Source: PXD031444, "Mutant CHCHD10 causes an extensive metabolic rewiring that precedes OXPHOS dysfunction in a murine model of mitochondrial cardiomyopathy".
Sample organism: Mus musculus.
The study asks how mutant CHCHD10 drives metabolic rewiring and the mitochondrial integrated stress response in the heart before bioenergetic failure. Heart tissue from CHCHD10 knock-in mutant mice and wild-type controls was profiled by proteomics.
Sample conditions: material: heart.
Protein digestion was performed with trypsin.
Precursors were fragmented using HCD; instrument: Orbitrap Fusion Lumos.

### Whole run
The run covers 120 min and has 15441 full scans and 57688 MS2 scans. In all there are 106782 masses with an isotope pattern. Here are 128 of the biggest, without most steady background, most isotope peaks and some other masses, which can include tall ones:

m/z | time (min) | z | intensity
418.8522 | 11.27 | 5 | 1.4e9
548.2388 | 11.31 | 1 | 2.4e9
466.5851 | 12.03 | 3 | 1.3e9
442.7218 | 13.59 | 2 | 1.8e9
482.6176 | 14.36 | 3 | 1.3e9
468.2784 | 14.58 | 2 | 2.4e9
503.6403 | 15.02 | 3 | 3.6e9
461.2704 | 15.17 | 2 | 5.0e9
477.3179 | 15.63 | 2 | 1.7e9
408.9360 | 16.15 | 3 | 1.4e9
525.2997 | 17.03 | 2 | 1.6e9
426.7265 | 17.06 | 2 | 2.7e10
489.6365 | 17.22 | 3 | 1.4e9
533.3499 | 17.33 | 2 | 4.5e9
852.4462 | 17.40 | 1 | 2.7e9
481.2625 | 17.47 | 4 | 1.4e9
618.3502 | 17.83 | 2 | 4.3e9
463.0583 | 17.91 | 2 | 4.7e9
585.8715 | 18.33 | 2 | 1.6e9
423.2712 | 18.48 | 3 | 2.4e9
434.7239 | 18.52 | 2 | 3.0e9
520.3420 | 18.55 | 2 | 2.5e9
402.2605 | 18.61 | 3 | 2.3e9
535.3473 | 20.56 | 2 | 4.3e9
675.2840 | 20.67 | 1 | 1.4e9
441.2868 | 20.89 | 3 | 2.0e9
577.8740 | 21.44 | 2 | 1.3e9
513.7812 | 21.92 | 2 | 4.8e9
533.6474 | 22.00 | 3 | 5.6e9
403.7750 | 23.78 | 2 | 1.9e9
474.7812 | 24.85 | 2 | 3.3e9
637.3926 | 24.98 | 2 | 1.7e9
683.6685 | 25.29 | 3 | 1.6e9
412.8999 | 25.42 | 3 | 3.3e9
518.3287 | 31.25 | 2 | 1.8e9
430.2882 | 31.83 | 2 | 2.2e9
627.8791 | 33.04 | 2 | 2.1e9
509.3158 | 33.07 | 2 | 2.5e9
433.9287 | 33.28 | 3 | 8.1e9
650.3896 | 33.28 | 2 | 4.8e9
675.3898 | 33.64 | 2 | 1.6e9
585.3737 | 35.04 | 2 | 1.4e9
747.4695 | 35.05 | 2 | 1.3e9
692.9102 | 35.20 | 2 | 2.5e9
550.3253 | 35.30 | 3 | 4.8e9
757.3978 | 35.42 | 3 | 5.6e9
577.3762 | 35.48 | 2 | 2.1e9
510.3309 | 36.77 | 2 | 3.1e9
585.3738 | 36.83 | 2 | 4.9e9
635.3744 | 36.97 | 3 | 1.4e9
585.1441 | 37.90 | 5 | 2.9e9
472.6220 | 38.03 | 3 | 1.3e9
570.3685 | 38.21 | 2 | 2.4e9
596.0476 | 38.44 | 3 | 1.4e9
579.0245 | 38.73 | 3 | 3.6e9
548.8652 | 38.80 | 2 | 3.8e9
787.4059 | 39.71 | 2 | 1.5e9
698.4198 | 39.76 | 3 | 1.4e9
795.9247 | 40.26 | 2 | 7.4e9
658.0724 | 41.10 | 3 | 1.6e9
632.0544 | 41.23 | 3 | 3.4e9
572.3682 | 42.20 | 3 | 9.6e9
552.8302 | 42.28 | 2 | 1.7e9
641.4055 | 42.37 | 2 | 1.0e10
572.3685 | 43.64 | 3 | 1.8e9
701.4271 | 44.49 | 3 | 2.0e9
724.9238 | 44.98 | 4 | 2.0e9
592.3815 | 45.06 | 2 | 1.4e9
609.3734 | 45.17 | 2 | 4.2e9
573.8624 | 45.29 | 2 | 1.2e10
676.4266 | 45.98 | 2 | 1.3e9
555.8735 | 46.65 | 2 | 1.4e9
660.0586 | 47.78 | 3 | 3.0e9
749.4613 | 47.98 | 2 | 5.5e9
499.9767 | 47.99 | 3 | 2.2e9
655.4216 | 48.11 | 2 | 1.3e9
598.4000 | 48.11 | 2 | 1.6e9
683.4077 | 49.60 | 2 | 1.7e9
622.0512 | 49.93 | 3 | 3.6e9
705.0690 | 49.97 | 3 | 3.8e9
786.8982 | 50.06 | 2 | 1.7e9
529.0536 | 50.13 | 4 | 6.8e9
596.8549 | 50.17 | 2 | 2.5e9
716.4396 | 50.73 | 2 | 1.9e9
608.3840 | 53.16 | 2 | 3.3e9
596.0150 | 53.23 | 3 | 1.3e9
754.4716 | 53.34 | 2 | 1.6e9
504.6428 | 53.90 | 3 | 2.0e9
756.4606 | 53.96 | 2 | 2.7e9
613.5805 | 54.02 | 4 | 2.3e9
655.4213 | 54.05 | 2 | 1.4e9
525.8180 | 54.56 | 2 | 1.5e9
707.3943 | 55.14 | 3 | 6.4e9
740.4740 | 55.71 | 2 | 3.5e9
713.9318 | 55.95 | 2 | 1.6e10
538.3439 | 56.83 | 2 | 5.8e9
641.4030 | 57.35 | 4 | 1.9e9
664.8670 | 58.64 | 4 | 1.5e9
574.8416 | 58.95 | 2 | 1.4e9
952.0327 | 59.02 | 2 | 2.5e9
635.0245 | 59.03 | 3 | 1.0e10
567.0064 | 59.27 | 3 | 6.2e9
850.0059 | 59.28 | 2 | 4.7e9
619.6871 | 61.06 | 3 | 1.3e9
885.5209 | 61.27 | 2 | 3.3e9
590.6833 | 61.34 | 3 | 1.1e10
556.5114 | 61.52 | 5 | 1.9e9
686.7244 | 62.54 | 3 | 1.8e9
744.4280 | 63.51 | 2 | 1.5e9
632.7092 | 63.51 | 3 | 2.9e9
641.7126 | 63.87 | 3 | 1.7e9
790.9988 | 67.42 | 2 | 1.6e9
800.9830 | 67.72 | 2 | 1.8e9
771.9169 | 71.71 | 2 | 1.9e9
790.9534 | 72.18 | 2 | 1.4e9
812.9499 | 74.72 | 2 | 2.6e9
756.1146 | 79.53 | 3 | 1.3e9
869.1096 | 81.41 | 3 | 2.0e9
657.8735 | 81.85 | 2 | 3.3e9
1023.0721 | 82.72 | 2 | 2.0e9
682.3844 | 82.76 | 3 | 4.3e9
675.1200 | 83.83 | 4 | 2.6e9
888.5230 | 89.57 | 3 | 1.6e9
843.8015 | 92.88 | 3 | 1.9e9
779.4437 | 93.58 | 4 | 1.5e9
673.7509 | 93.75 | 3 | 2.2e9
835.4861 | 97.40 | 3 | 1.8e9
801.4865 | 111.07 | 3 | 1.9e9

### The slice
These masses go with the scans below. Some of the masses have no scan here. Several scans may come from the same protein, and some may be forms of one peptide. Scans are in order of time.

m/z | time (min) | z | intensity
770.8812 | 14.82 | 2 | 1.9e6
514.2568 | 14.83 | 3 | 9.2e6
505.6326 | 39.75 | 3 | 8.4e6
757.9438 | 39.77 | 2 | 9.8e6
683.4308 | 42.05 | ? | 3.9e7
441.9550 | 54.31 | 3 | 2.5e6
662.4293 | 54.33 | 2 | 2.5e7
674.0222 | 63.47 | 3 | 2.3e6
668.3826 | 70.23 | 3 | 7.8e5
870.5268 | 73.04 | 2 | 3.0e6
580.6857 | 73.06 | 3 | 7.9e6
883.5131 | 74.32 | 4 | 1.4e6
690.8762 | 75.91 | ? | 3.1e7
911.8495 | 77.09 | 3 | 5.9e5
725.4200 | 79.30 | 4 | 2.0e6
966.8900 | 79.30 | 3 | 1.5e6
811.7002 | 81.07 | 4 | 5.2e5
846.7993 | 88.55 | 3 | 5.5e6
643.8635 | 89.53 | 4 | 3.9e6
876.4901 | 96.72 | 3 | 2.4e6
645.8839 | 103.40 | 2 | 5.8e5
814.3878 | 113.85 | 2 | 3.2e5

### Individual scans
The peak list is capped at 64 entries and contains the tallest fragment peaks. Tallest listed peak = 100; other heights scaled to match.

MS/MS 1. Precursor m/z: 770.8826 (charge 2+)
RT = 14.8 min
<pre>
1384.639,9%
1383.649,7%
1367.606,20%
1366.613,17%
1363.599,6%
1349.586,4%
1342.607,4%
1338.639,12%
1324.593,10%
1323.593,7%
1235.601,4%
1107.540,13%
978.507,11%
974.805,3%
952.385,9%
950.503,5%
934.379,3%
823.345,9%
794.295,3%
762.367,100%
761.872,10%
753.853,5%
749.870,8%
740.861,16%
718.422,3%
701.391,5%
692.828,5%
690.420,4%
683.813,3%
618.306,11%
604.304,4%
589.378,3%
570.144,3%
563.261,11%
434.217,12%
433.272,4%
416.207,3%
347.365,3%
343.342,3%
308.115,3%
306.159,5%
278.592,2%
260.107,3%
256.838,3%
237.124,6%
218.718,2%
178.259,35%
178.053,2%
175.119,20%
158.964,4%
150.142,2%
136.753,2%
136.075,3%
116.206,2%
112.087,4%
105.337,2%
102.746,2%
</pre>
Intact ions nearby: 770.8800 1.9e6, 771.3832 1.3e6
Peak labels:
- y1, 175.119
- y2, 306.159
- y3, 434.217
- y4, 563.261
- y6, 823.345
- y7, 952.385
- b1, 433.272
- b2, 589.378
- b3, 718.422
- b5, 978.507
- b6, 1107.540
- b7, 1235.601
- b7^2, 618.306
- y3-H2O, 416.207
- y7-H2O, 934.379
- b3-NH3, 701.391
- a3, 690.420
- a5, 950.503
- precursor-H2O^2, 761.872
- precursor-NH3^2, 762.367
- internal QM, 260.107
- immonium R-NH3, 112.087
Likeliest peptide: [+304.2071]-QREMEEQMR
Posterior probability: 99%
Alternative assignments: none

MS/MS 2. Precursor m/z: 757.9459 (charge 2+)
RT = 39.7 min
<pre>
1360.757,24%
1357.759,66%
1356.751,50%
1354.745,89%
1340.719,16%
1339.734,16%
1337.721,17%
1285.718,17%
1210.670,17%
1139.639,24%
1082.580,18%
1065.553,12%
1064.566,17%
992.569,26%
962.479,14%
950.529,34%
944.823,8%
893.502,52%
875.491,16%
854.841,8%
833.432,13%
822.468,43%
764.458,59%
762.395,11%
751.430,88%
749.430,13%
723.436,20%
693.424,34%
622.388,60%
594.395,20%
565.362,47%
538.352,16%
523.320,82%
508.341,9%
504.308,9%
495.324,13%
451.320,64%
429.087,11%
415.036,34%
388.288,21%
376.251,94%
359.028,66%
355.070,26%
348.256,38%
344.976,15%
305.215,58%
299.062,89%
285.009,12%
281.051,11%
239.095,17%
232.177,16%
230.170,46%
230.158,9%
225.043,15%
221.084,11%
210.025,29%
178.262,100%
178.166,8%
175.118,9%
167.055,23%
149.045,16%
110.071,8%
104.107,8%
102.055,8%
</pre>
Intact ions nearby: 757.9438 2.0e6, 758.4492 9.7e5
Peak labels:
- y1, 451.320
- y2, 565.362
- y3, 693.424
- y4, 764.458
- y5, 893.502
- y6, 992.569
- y7, 1139.639
- b1, 376.251
- b2, 523.320
- b3, 622.388
- b4, 751.430
- b5, 822.468
- b6, 950.529
- b7, 1064.566
- y5-H2O, 875.491
- a1, 348.256
- a2, 495.324
- a3, 594.395
- a4, 723.436
- precursor-NH3^2, 749.430
- immonium E, 102.055
- tag ion, 305.215
Likeliest peptide: [+304.2071]-AFVEAQNK[+304.2071]
Posterior probability: 99%
Alternative assignments: none

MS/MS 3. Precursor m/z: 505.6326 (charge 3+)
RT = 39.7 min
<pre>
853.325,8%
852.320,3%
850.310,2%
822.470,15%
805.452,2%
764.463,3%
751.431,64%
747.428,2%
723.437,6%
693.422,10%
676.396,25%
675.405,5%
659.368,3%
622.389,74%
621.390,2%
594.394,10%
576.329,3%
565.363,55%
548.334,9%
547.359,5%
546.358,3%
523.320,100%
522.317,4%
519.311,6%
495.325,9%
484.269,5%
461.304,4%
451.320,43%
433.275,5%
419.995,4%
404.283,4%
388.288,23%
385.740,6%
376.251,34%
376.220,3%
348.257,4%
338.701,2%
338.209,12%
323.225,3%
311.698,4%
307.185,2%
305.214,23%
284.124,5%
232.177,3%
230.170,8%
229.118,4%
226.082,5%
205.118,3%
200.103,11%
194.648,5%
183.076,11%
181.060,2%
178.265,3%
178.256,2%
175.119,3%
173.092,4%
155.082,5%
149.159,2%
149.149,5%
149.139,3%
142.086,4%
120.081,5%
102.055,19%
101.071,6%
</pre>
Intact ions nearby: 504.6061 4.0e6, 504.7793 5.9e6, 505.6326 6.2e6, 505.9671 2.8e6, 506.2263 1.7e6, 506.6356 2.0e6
The same neutral mass as scan 2, in a different charge state and at about the same time. Recurring here: that scan's b2, b3, b4, b5, y1, y2, y3 and y4.
Peak labels:
- y1, 451.320
- y2, 565.363
- y3, 693.422
- y4, 764.463
- b1, 376.251
- b2, 523.320
- b3, 622.389
- b4, 751.431
- b5, 822.470
- y2-NH3, 548.334
- y3-NH3, 676.396
- y3-NH3^2, 338.701
- y4-NH3, 747.428
- a1, 348.257
- a2, 495.325
- a3, 594.394
- a4, 723.437
- internal AQ, 200.103
- internal VE, 229.118
- immonium Q, 101.071
- immonium E, 102.055
- immonium F, 120.081
- tag ion, 305.214
Likeliest peptide: [+304.2071]-AFVEAQNK[+304.2071]
Posterior probability: 99%
Alternative assignments: none

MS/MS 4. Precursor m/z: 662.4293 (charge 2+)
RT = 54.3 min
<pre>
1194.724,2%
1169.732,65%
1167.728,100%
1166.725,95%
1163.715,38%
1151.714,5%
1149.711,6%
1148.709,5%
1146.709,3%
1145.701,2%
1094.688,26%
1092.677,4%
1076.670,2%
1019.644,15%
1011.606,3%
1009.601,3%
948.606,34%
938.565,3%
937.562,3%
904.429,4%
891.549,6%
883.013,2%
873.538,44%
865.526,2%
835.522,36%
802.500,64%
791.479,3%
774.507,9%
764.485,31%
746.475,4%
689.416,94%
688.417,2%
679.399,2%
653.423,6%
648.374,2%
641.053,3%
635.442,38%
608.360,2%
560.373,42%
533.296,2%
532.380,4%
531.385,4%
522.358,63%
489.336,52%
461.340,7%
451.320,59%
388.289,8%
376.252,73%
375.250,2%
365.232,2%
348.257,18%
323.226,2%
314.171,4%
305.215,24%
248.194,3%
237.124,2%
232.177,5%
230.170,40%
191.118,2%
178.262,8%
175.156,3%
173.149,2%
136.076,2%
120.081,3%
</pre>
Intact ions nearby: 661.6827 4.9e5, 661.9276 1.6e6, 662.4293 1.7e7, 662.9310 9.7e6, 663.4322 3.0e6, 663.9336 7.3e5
Peak labels:
- y1, 451.320
- y2, 522.358
- y3, 635.442
- y4, 764.485
- y5, 835.522
- y6, 948.606
- b1, 376.252
- b2, 489.336
- b3, 560.373
- b4, 689.416
- b5, 802.500
- b6, 873.538
- y4-H2O, 746.475
- a1, 348.257
- a2, 461.340
- a3, 532.380
- a5, 774.507
- precursor-H2O^2, 653.423
- internal LAE, 314.171
- tag ion, 305.215
Likeliest peptide: [+304.2071]-ALAEIAK[+304.2071]
Posterior probability: 85%
Alternative assignments: none

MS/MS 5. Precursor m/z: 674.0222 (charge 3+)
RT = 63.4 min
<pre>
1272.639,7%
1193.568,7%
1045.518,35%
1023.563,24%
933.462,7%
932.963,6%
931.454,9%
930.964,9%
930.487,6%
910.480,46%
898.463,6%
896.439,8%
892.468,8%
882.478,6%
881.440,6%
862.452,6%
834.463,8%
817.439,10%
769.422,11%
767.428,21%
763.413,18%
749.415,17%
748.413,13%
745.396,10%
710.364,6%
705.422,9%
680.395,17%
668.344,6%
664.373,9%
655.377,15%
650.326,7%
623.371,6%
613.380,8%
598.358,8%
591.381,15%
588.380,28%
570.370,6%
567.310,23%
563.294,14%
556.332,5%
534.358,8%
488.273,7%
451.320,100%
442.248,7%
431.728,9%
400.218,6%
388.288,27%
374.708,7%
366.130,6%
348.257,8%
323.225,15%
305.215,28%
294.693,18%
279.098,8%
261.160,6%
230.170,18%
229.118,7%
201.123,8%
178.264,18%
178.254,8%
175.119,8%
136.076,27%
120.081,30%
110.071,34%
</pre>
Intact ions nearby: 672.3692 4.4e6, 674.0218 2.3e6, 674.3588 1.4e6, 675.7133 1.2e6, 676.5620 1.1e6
Peak labels:
- y1, 451.320
- y2, 588.380
- y2^2, 294.693
- y3, 748.413
- y3^2, 374.708
- y4, 862.452
- y4^2, 431.728
- y5^2, 488.273
- b2, 567.310
- b3, 680.395
- b4, 767.428
- b5, 930.487
- b6, 1045.518
- b8, 1272.639
- y2-H2O, 570.370
- b4-H2O, 749.415
- precursor-NH3^3, 668.344
- internal LS, 201.123
- internal DL, 229.118
- internal YD, 279.098
- internal SYD, 366.130
- immonium H, 110.071
- immonium F, 120.081
- immonium Y, 136.076
- tag ion, 305.215
Likeliest peptide: [+304.2071]-FDLSYDLNC[+57.0215]HK[+304.2071]
Posterior probability: 99%
Alternative assignments: none

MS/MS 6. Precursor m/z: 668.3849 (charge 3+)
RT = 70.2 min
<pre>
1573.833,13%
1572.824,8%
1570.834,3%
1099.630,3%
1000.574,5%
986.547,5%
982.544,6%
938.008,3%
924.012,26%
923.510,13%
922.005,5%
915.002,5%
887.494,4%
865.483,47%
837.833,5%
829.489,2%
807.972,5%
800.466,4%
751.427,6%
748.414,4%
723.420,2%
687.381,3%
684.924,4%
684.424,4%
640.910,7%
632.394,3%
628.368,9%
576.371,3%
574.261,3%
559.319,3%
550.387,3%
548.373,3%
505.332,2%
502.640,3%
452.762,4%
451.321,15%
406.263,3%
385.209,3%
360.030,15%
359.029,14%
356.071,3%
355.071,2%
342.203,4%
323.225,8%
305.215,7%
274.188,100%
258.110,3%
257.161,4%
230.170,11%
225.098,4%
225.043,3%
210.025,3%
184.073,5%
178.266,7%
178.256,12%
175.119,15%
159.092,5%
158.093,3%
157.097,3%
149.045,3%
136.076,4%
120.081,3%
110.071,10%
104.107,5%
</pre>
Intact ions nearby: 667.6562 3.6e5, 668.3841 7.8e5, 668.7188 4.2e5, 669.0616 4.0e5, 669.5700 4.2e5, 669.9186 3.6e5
Peak labels:
- y1, 175.119
- y2, 274.188
- y5, 559.319
- y6, 687.381
- y7, 800.466
- y8, 986.547
- y9, 1099.630
- y10^2, 628.368
- b1, 406.263
- b2, 505.332
- b3, 576.371
- b5, 748.414
- b6^2, 452.762
- b11^2, 751.427
- b12^2, 807.972
- b13^2, 865.483
- y1-NH3, 158.093
- y2-NH3, 257.161
- b6-NH3, 887.494
- b7-NH3, 1000.574
- a3, 548.373
- internal GIDV, 385.209
- immonium W, 159.092
- tag ion, 305.215
Likeliest peptide: [+304.2071]-TVAGDRLWLQGIDVR
Posterior probability: 99%
Alternative assignments: none

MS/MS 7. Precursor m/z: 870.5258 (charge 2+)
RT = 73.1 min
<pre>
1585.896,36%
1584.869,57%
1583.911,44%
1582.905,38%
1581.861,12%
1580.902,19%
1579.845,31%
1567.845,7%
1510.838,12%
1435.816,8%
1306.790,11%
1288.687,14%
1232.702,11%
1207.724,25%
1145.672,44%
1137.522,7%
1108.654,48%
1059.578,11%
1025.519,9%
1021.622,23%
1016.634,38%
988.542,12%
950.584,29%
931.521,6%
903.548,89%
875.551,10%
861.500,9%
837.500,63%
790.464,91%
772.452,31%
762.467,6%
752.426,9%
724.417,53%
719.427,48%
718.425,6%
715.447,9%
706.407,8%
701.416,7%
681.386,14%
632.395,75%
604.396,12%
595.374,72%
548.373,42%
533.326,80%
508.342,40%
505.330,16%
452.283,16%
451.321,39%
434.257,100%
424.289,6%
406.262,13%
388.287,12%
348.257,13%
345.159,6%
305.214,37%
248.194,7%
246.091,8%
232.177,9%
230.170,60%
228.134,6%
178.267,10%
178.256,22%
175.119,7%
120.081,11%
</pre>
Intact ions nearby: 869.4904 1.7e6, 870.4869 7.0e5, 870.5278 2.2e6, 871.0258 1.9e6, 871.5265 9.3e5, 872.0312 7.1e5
Peak labels:
- y1, 451.321
- y2, 508.342
- y3, 595.374
- y4, 724.417
- y5, 837.500
- y6, 950.584
- y7, 1021.622
- y8, 1108.654
- y9, 1207.724
- y10, 1306.790
- b1, 434.257
- b2, 533.326
- b3, 632.395
- b4, 719.427
- b5, 790.464
- b6, 903.548
- b7, 1016.634
- b8, 1145.672
- b9, 1232.702
- y4-H2O, 706.407
- b4-H2O, 701.416
- b5-H2O, 772.452
- a1, 406.262
- a2, 505.330
- a3, 604.396
- a5, 762.467
- a6, 875.551
- tag ion, 305.214
Likeliest peptide: [+304.2071]-EVVSAIIESGK[+304.2071]
Posterior probability: 99%
Alternative assignments: none

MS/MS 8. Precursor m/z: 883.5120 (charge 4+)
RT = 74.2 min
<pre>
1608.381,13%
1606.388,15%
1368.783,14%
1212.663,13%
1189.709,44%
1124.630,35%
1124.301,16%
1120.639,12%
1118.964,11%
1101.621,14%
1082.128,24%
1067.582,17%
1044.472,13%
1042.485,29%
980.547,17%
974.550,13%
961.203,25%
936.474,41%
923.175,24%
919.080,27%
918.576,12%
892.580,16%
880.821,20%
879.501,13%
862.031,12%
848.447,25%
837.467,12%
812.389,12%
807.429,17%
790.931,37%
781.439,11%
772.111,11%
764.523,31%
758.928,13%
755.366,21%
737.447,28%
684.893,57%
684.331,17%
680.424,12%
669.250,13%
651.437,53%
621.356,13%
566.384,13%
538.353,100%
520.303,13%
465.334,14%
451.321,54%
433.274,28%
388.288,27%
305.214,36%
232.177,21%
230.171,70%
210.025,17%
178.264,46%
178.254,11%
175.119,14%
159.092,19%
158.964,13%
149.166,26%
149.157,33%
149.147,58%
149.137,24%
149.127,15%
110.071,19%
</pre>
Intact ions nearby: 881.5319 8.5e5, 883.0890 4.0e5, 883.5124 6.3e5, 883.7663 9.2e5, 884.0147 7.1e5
Peak labels:
- y1, 451.321
- y2, 538.353
- y3, 651.437
- y4, 764.523
- y5, 892.580
- y8, 1189.709
- y10^2, 862.031
- y11^2, 918.576
- y14^2, 1082.128
- b1, 433.274
- b2, 520.303
- b3, 621.356
- b4, 807.429
- b5, 936.474
- b6, 1368.783
- b6^2, 684.893
- b8^2, 790.931
- b9^2, 848.447
- b12^3, 781.439
- b14^3, 837.467
- b16^3, 923.175
- internal PDDLK[+304.2071]T, 974.550
- immonium W, 159.092
- tag ion, 305.214
Likeliest peptide: [+304.2071]-QSTWEK[+304.2071]PDDLK[+304.2071]TPAEQLLSK[+304.2071]
Posterior probability: 99%
Alternative assignments: none

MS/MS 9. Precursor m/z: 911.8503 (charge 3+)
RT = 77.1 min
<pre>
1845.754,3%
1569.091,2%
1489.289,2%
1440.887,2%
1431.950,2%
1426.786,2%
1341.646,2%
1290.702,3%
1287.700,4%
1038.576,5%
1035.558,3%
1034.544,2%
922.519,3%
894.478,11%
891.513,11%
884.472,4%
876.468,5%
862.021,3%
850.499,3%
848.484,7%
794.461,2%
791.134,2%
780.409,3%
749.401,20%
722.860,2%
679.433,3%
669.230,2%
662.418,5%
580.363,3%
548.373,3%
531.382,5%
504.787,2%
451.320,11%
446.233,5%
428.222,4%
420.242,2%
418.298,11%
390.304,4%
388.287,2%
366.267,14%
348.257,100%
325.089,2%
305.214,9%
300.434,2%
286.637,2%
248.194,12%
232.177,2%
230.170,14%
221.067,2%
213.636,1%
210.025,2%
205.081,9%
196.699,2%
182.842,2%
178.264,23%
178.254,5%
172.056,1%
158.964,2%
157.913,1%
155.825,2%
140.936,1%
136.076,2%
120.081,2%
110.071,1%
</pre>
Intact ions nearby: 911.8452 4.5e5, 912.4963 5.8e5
Peak labels:
- y1, 451.320
- y2, 580.363
- y3, 679.433
- y4, 794.461
- y5, 891.513
- y6, 1038.576
- y10^2, 850.499
- b1, 418.298
- b2, 531.382
- b3, 662.418
- b5, 848.484
- b7, 1034.544
- a1, 390.304
- immonium F, 120.081
- tag ion, 305.214
Likeliest peptide: [+304.2071]-ILMADADGATK[+304.2071]FPDVEK[+304.2071]
Posterior probability: 99%
Alternative assignments: none

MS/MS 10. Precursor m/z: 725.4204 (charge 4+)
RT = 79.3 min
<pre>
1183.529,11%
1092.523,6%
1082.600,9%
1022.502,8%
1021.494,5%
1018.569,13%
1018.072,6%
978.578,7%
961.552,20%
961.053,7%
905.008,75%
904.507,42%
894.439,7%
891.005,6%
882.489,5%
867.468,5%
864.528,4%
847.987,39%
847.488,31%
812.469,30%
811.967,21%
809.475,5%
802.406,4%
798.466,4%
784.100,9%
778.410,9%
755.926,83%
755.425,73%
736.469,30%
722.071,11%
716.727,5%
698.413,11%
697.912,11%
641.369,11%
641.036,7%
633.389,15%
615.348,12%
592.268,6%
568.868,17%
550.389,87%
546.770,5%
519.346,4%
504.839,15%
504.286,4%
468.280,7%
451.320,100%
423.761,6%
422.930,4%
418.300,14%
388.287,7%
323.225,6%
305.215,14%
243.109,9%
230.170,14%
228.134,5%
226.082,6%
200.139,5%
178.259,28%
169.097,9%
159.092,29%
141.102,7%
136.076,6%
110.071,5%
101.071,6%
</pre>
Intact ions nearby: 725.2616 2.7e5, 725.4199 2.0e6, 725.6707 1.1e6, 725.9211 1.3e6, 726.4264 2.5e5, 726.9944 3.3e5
Peak labels:
- y1, 451.320
- y2, 550.389
- y3, 736.469
- y4, 864.528
- y5, 978.578
- b1, 418.300
- b2, 519.346
- b4^2, 504.839
- b5^2, 568.868
- b6^2, 633.389
- b7^2, 697.912
- b8^2, 755.425
- b9^2, 811.967
- b10^2, 847.488
- b11^2, 904.507
- b12^2, 961.053
- b13^2, 1018.072
- y5-NH3, 961.552
- internal NI-CO, 200.139
- internal NI, 228.134
- internal NQ, 243.109
- immonium Q, 101.071
- immonium W, 159.092
- tag ion, 305.215
- b7^2 iso1, 698.413
- b8^2 iso1, 755.926
- b9^2 iso1, 812.469
- b10^2 iso1, 847.987
- b11^2 iso1, 905.008
- b13^2 iso1, 1018.569
Likeliest peptide: [+304.2071]-LTGK[+304.2071]QEEDLANINQWVK[+304.2071]
Posterior probability: 99%
Alternative assignments: none

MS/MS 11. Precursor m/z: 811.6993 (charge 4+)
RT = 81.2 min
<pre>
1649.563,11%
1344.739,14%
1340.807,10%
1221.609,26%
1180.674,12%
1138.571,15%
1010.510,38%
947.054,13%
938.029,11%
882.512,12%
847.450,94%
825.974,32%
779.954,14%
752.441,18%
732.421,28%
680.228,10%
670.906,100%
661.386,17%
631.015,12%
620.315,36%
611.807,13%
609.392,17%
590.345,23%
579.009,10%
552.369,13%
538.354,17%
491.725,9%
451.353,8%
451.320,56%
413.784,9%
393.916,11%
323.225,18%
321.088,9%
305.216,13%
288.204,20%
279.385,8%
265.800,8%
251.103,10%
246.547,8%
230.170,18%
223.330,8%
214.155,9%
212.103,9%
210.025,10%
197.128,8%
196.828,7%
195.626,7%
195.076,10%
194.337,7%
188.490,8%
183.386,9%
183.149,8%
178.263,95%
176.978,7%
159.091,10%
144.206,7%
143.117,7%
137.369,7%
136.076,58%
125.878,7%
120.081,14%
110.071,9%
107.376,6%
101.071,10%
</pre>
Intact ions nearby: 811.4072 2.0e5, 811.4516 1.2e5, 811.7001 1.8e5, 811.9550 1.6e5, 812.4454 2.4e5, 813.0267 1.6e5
Peak labels:
- y1, 451.320
- y2, 552.369
- y3, 609.392
- y7, 1340.807
- y7^2, 670.906
- y8^2, 752.441
- y9^2, 825.974
- y10^2, 882.512
- b3, 590.345
- b4, 661.386
- b5, 732.421
- b6, 847.450
- b7, 1010.510
- b8, 1138.571
- y11-NH3^2, 938.029
- b9-H2O, 1221.609
- immonium Q, 101.071
- immonium F, 120.081
- immonium Y, 136.076
- tag ion, 305.216
Likeliest peptide: [+304.2071]-GIDAADYQTIQIFYPSK[+304.2071]DGTK[+304.2071]
Posterior probability: 99%
Alternative assignments: none

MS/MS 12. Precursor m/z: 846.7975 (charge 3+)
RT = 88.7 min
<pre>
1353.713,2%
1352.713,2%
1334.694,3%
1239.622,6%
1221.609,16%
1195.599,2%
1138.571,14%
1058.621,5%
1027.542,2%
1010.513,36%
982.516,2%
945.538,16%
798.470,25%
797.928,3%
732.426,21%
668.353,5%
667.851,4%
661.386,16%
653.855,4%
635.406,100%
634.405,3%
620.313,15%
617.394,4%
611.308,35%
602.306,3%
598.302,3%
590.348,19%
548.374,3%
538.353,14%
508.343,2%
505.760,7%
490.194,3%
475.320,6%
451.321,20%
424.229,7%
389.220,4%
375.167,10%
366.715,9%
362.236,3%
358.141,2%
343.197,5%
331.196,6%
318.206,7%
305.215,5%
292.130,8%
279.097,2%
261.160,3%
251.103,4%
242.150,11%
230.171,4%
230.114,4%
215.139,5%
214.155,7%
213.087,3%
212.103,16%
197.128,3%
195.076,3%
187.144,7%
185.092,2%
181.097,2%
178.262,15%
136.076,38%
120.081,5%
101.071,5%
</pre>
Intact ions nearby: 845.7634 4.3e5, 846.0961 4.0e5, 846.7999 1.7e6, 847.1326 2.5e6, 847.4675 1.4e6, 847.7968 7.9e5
Against scan 11, the neutral mass is about 705.40 Da lighter. The peaks in common include that scan's b3, b4, b5, b7, b8 and y1. Shifted by that mass, divided by the ion's charge: scan 11's y7 to 635.406 (y3 here), y7^2 to 318.206 (y3^2 here).
Peak labels:
- y1, 451.321
- y2, 538.353
- y3, 635.406
- y3^2, 318.206
- y4, 798.470
- y5, 945.538
- y6, 1058.621
- b1, 362.236
- b2, 475.320
- b3, 590.348
- b4, 661.386
- b5, 732.426
- b7, 1010.513
- b8, 1138.571
- b9, 1239.622
- b10, 1352.713
- y3-H2O, 617.394
- b9-H2O, 1221.609
- b10-H2O, 1334.694
- a7, 982.516
- internal PS, 185.092
- internal TI-CO, 187.144
- internal TI-H2O, 197.128
- internal QT-H2O, 212.103
- internal IQ-CO, 214.155
- internal TI, 215.139
- internal QT, 230.114
- internal IQ, 242.150
- internal DY-CO, 251.103
- internal IF, 261.160
- internal DY, 279.097
- internal YQ, 292.130
- internal QTI, 343.197
- internal QIF, 389.220
- immonium Q, 101.071
- immonium F, 120.081
- immonium Y, 136.076
- tag ion, 305.215
- b10 iso1, 1353.713
Likeliest peptide: [+304.2071]-GIDAADYQTIQIFYPSK[+304.2071]
Posterior probability: 99%
Alternative assignments: none

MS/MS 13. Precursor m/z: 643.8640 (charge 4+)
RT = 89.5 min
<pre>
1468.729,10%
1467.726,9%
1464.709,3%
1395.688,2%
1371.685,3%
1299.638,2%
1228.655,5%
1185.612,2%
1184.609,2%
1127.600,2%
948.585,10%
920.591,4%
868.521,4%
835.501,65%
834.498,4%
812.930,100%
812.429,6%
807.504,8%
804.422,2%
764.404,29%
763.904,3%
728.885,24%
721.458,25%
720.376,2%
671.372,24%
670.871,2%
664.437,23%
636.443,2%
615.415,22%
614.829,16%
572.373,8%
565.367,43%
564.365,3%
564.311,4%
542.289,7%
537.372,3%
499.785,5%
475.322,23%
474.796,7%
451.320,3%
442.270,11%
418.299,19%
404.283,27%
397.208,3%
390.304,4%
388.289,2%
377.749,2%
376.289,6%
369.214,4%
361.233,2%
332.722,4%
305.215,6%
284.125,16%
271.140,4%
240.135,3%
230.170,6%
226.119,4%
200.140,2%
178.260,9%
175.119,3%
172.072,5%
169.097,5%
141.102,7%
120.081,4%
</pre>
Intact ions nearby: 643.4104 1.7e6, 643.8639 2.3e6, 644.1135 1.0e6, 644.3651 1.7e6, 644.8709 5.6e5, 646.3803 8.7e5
Peak labels:
- y1, 175.119
- y3^2, 377.749
- y4^2, 442.270
- y5^2, 499.785
- y6, 1127.600
- y6^2, 564.311
- y7, 1228.655
- y7^2, 614.829
- y8^2, 671.372
- y9^2, 728.885
- y10^2, 764.404
- y11^2, 812.930
- y11^3, 542.289
- b1, 418.299
- b2, 565.367
- b3, 664.437
- b4, 721.458
- b5, 835.501
- b6, 948.585
- y9-NH3^2, 720.376
- y11-NH3^2, 804.422
- a1, 390.304
- a2, 537.372
- a3, 636.443
- a5, 807.504
- a6, 920.591
- internal PA-CO, 141.102
- internal PA, 169.097
- internal GN, 172.072
- internal VGN, 271.140
- internal PAD, 284.125
- internal LPAD, 397.208
- immonium F, 120.081
- tag ion, 305.215
Likeliest peptide: [+304.2071]-LFVGNLPADITEDEFK[+304.2071]R
Posterior probability: 99%
Alternative assignments: none

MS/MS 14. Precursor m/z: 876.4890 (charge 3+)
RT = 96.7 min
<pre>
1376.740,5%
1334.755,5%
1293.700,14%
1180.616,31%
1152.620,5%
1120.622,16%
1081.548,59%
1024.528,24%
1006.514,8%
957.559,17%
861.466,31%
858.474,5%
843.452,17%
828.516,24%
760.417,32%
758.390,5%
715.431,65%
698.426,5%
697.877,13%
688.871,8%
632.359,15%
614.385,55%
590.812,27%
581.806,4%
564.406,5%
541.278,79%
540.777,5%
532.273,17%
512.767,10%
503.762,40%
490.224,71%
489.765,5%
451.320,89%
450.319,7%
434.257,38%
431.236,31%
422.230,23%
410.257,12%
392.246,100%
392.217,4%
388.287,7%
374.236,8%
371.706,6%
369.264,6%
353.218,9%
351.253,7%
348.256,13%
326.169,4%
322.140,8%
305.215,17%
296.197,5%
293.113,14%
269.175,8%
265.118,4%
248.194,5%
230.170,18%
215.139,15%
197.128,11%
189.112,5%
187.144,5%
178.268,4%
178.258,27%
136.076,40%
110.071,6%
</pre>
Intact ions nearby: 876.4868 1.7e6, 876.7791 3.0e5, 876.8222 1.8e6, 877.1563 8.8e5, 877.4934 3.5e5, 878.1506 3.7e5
Peak labels:
- y1, 451.320
- y2, 614.385
- y3, 715.431
- y4, 828.516
- y5, 957.559
- y6, 1120.622
- y8, 1334.755
- b1, 434.257
- b3, 632.359
- b4, 760.417
- b5, 861.466
- b6, 1024.528
- b7, 1081.548
- b8, 1180.616
- b9, 1293.700
- b5-H2O, 843.452
- b6-H2O, 1006.514
- b10-H2O, 1376.740
- a8, 1152.620
- internal IT-CO, 187.144
- internal IT-H2O, 197.128
- internal IT, 215.139
- internal TY, 265.118
- internal YE, 293.113
- internal TYG, 322.140
- immonium Y, 136.076
- tag ion, 305.215
Likeliest peptide: [+304.2071]-EPTQTYGVITLYEITYK[+304.2071]
Posterior probability: 99%
Alternative assignments: none

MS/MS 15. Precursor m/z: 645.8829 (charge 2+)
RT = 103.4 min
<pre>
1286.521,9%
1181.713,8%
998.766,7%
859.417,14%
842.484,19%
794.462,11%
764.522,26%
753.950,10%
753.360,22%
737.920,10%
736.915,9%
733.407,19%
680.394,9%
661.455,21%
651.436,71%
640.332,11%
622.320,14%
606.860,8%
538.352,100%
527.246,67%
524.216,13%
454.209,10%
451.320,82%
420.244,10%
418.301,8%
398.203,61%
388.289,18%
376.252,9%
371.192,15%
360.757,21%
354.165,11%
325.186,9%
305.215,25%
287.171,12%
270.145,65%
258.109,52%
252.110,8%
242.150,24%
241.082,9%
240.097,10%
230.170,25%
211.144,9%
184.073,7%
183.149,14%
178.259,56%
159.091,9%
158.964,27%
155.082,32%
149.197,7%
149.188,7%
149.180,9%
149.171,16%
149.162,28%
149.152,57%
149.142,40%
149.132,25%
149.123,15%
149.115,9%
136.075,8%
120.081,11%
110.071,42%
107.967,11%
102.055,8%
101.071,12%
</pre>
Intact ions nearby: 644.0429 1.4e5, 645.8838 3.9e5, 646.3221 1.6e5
Against scan 8, this peptide measures about 2240.27 Da lighter. The peaks in common include that scan's y1, y2, y3 and y4.
Peak labels:
- y1, 451.320
- y2, 538.352
- y3, 651.436
- y4, 764.522
- b3, 270.145
- b5, 527.246
- b6, 640.332
- b6-H2O, 622.320
- a3, 242.150
- internal EQL, 371.192
- immonium Q, 101.071
- immonium E, 102.055
- tag ion, 305.215
Likeliest peptide: TPAEQLLSK[+304.2071]
Posterior probability: 99%
Alternative assignments: none

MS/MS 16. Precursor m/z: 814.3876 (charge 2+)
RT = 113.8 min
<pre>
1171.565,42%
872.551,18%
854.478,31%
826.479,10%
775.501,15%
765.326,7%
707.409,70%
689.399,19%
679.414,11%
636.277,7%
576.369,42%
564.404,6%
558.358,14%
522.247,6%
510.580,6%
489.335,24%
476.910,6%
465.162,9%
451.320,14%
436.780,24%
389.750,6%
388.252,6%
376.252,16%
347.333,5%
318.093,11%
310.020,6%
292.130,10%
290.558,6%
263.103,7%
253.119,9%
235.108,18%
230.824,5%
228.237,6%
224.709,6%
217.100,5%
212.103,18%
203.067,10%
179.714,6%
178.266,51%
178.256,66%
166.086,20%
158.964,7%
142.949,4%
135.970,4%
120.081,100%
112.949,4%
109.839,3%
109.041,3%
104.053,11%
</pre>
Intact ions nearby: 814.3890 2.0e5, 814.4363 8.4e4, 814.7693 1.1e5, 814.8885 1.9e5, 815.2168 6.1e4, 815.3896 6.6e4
Peak labels:
- y1, 166.086
- y2, 253.119
- b1, 376.252
- b2, 489.335
- b3, 576.369
- b4, 707.409
- b5, 854.478
- b8, 1171.565
- y2-H2O, 235.108
- y3-H2O, 292.130
- b3-H2O, 558.358
- b4-H2O, 689.399
- a4, 679.414
- a5, 826.479
- internal SD, 203.067
- internal DF, 263.103
- internal SDD, 318.093
- internal FSDD, 465.162
- immonium M, 104.053
- immonium F, 120.081
Likeliest peptide: [+304.2071]-ALSMFSDDFGSF
Posterior probability: 99%
Alternative assignments: none

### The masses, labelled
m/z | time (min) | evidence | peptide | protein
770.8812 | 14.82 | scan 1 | [+304.2071]-QREMEEQMR | Sfpq
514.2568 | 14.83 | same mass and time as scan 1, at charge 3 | [+304.2071]-QREMEEQMR | Sfpq
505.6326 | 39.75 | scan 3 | [+304.2071]-AFVEAQNK[+304.2071] | Prep
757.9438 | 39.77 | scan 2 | [+304.2071]-AFVEAQNK[+304.2071] | Prep
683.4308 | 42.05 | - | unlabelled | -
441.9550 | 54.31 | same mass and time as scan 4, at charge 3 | [+304.2071]-ALAEIAK[+304.2071] | Sfpq
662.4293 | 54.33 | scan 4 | [+304.2071]-ALAEIAK[+304.2071] | Sfpq
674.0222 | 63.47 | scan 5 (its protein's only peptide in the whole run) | [+304.2071]-FDLSYDLNC[+57.0215]HK[+304.2071] | Mfn1 (rests on one peptide)
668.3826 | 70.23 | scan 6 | [+304.2071]-TVAGDRLWLQGIDVR | Ptprm
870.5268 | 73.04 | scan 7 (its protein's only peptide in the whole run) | [+304.2071]-EVVSAIIESGK[+304.2071] | Lancl2 (rests on one peptide)
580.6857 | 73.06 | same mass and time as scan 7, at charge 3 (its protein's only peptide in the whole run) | [+304.2071]-EVVSAIIESGK[+304.2071] | Lancl2 (rests on one peptide)
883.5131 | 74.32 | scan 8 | [+304.2071]-QSTWEK[+304.2071]PDDLK[+304.2071]TPAEQLLSK[+304.2071] | Prpf40a
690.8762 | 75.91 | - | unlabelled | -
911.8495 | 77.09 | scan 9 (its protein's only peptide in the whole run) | [+304.2071]-ILMADADGATK[+304.2071]FPDVEK[+304.2071] | Alg5 (rests on one peptide)
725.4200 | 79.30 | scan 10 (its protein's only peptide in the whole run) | [+304.2071]-LTGK[+304.2071]QEEDLANINQWVK[+304.2071] | Serpinf2 (rests on one peptide)
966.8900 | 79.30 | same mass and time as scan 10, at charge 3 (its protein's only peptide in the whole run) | [+304.2071]-LTGK[+304.2071]QEEDLANINQWVK[+304.2071] | Serpinf2 (rests on one peptide)
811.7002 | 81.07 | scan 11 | [+304.2071]-GIDAADYQTIQIFYPSK[+304.2071]DGTK[+304.2071] | Prep
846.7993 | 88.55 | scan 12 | [+304.2071]-GIDAADYQTIQIFYPSK[+304.2071] | Prep
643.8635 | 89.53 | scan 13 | [+304.2071]-LFVGNLPADITEDEFK[+304.2071]R | Sfpq
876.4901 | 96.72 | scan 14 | [+304.2071]-EPTQTYGVITLYEITYK[+304.2071] | Ptprm
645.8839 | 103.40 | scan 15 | TPAEQLLSK[+304.2071] | Prpf40a
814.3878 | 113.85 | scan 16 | [+304.2071]-ALSMFSDDFGSF | Hspb7

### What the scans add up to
- Scans 1, 4 and 13: 3 peptides of Splicing factor, proline- and glutamine-rich (Sfpq, Q8VIJ6). These scans cover residues 291-307, 335-341 and 574-582 of its 699 residues.
- Scans 2, 3, 11 and 12: 3 peptides of Prolyl endopeptidase (Prep, Q9QUR6). These scans cover residues 41-48 and 429-449 of its 710 residues.
- Scans 6 and 14: 2 peptides of Receptor-type tyrosine-protein phosphatase mu (Ptprm, P28828). These scans cover residues 212-226 and 505-521 of its 1452 residues.
- Scans 8 and 15: 2 peptides of Pre-mRNA-processing factor 40 homolog A (Prpf40a, Q9R1C7). These scans cover residues 165-184 of its 953 residues.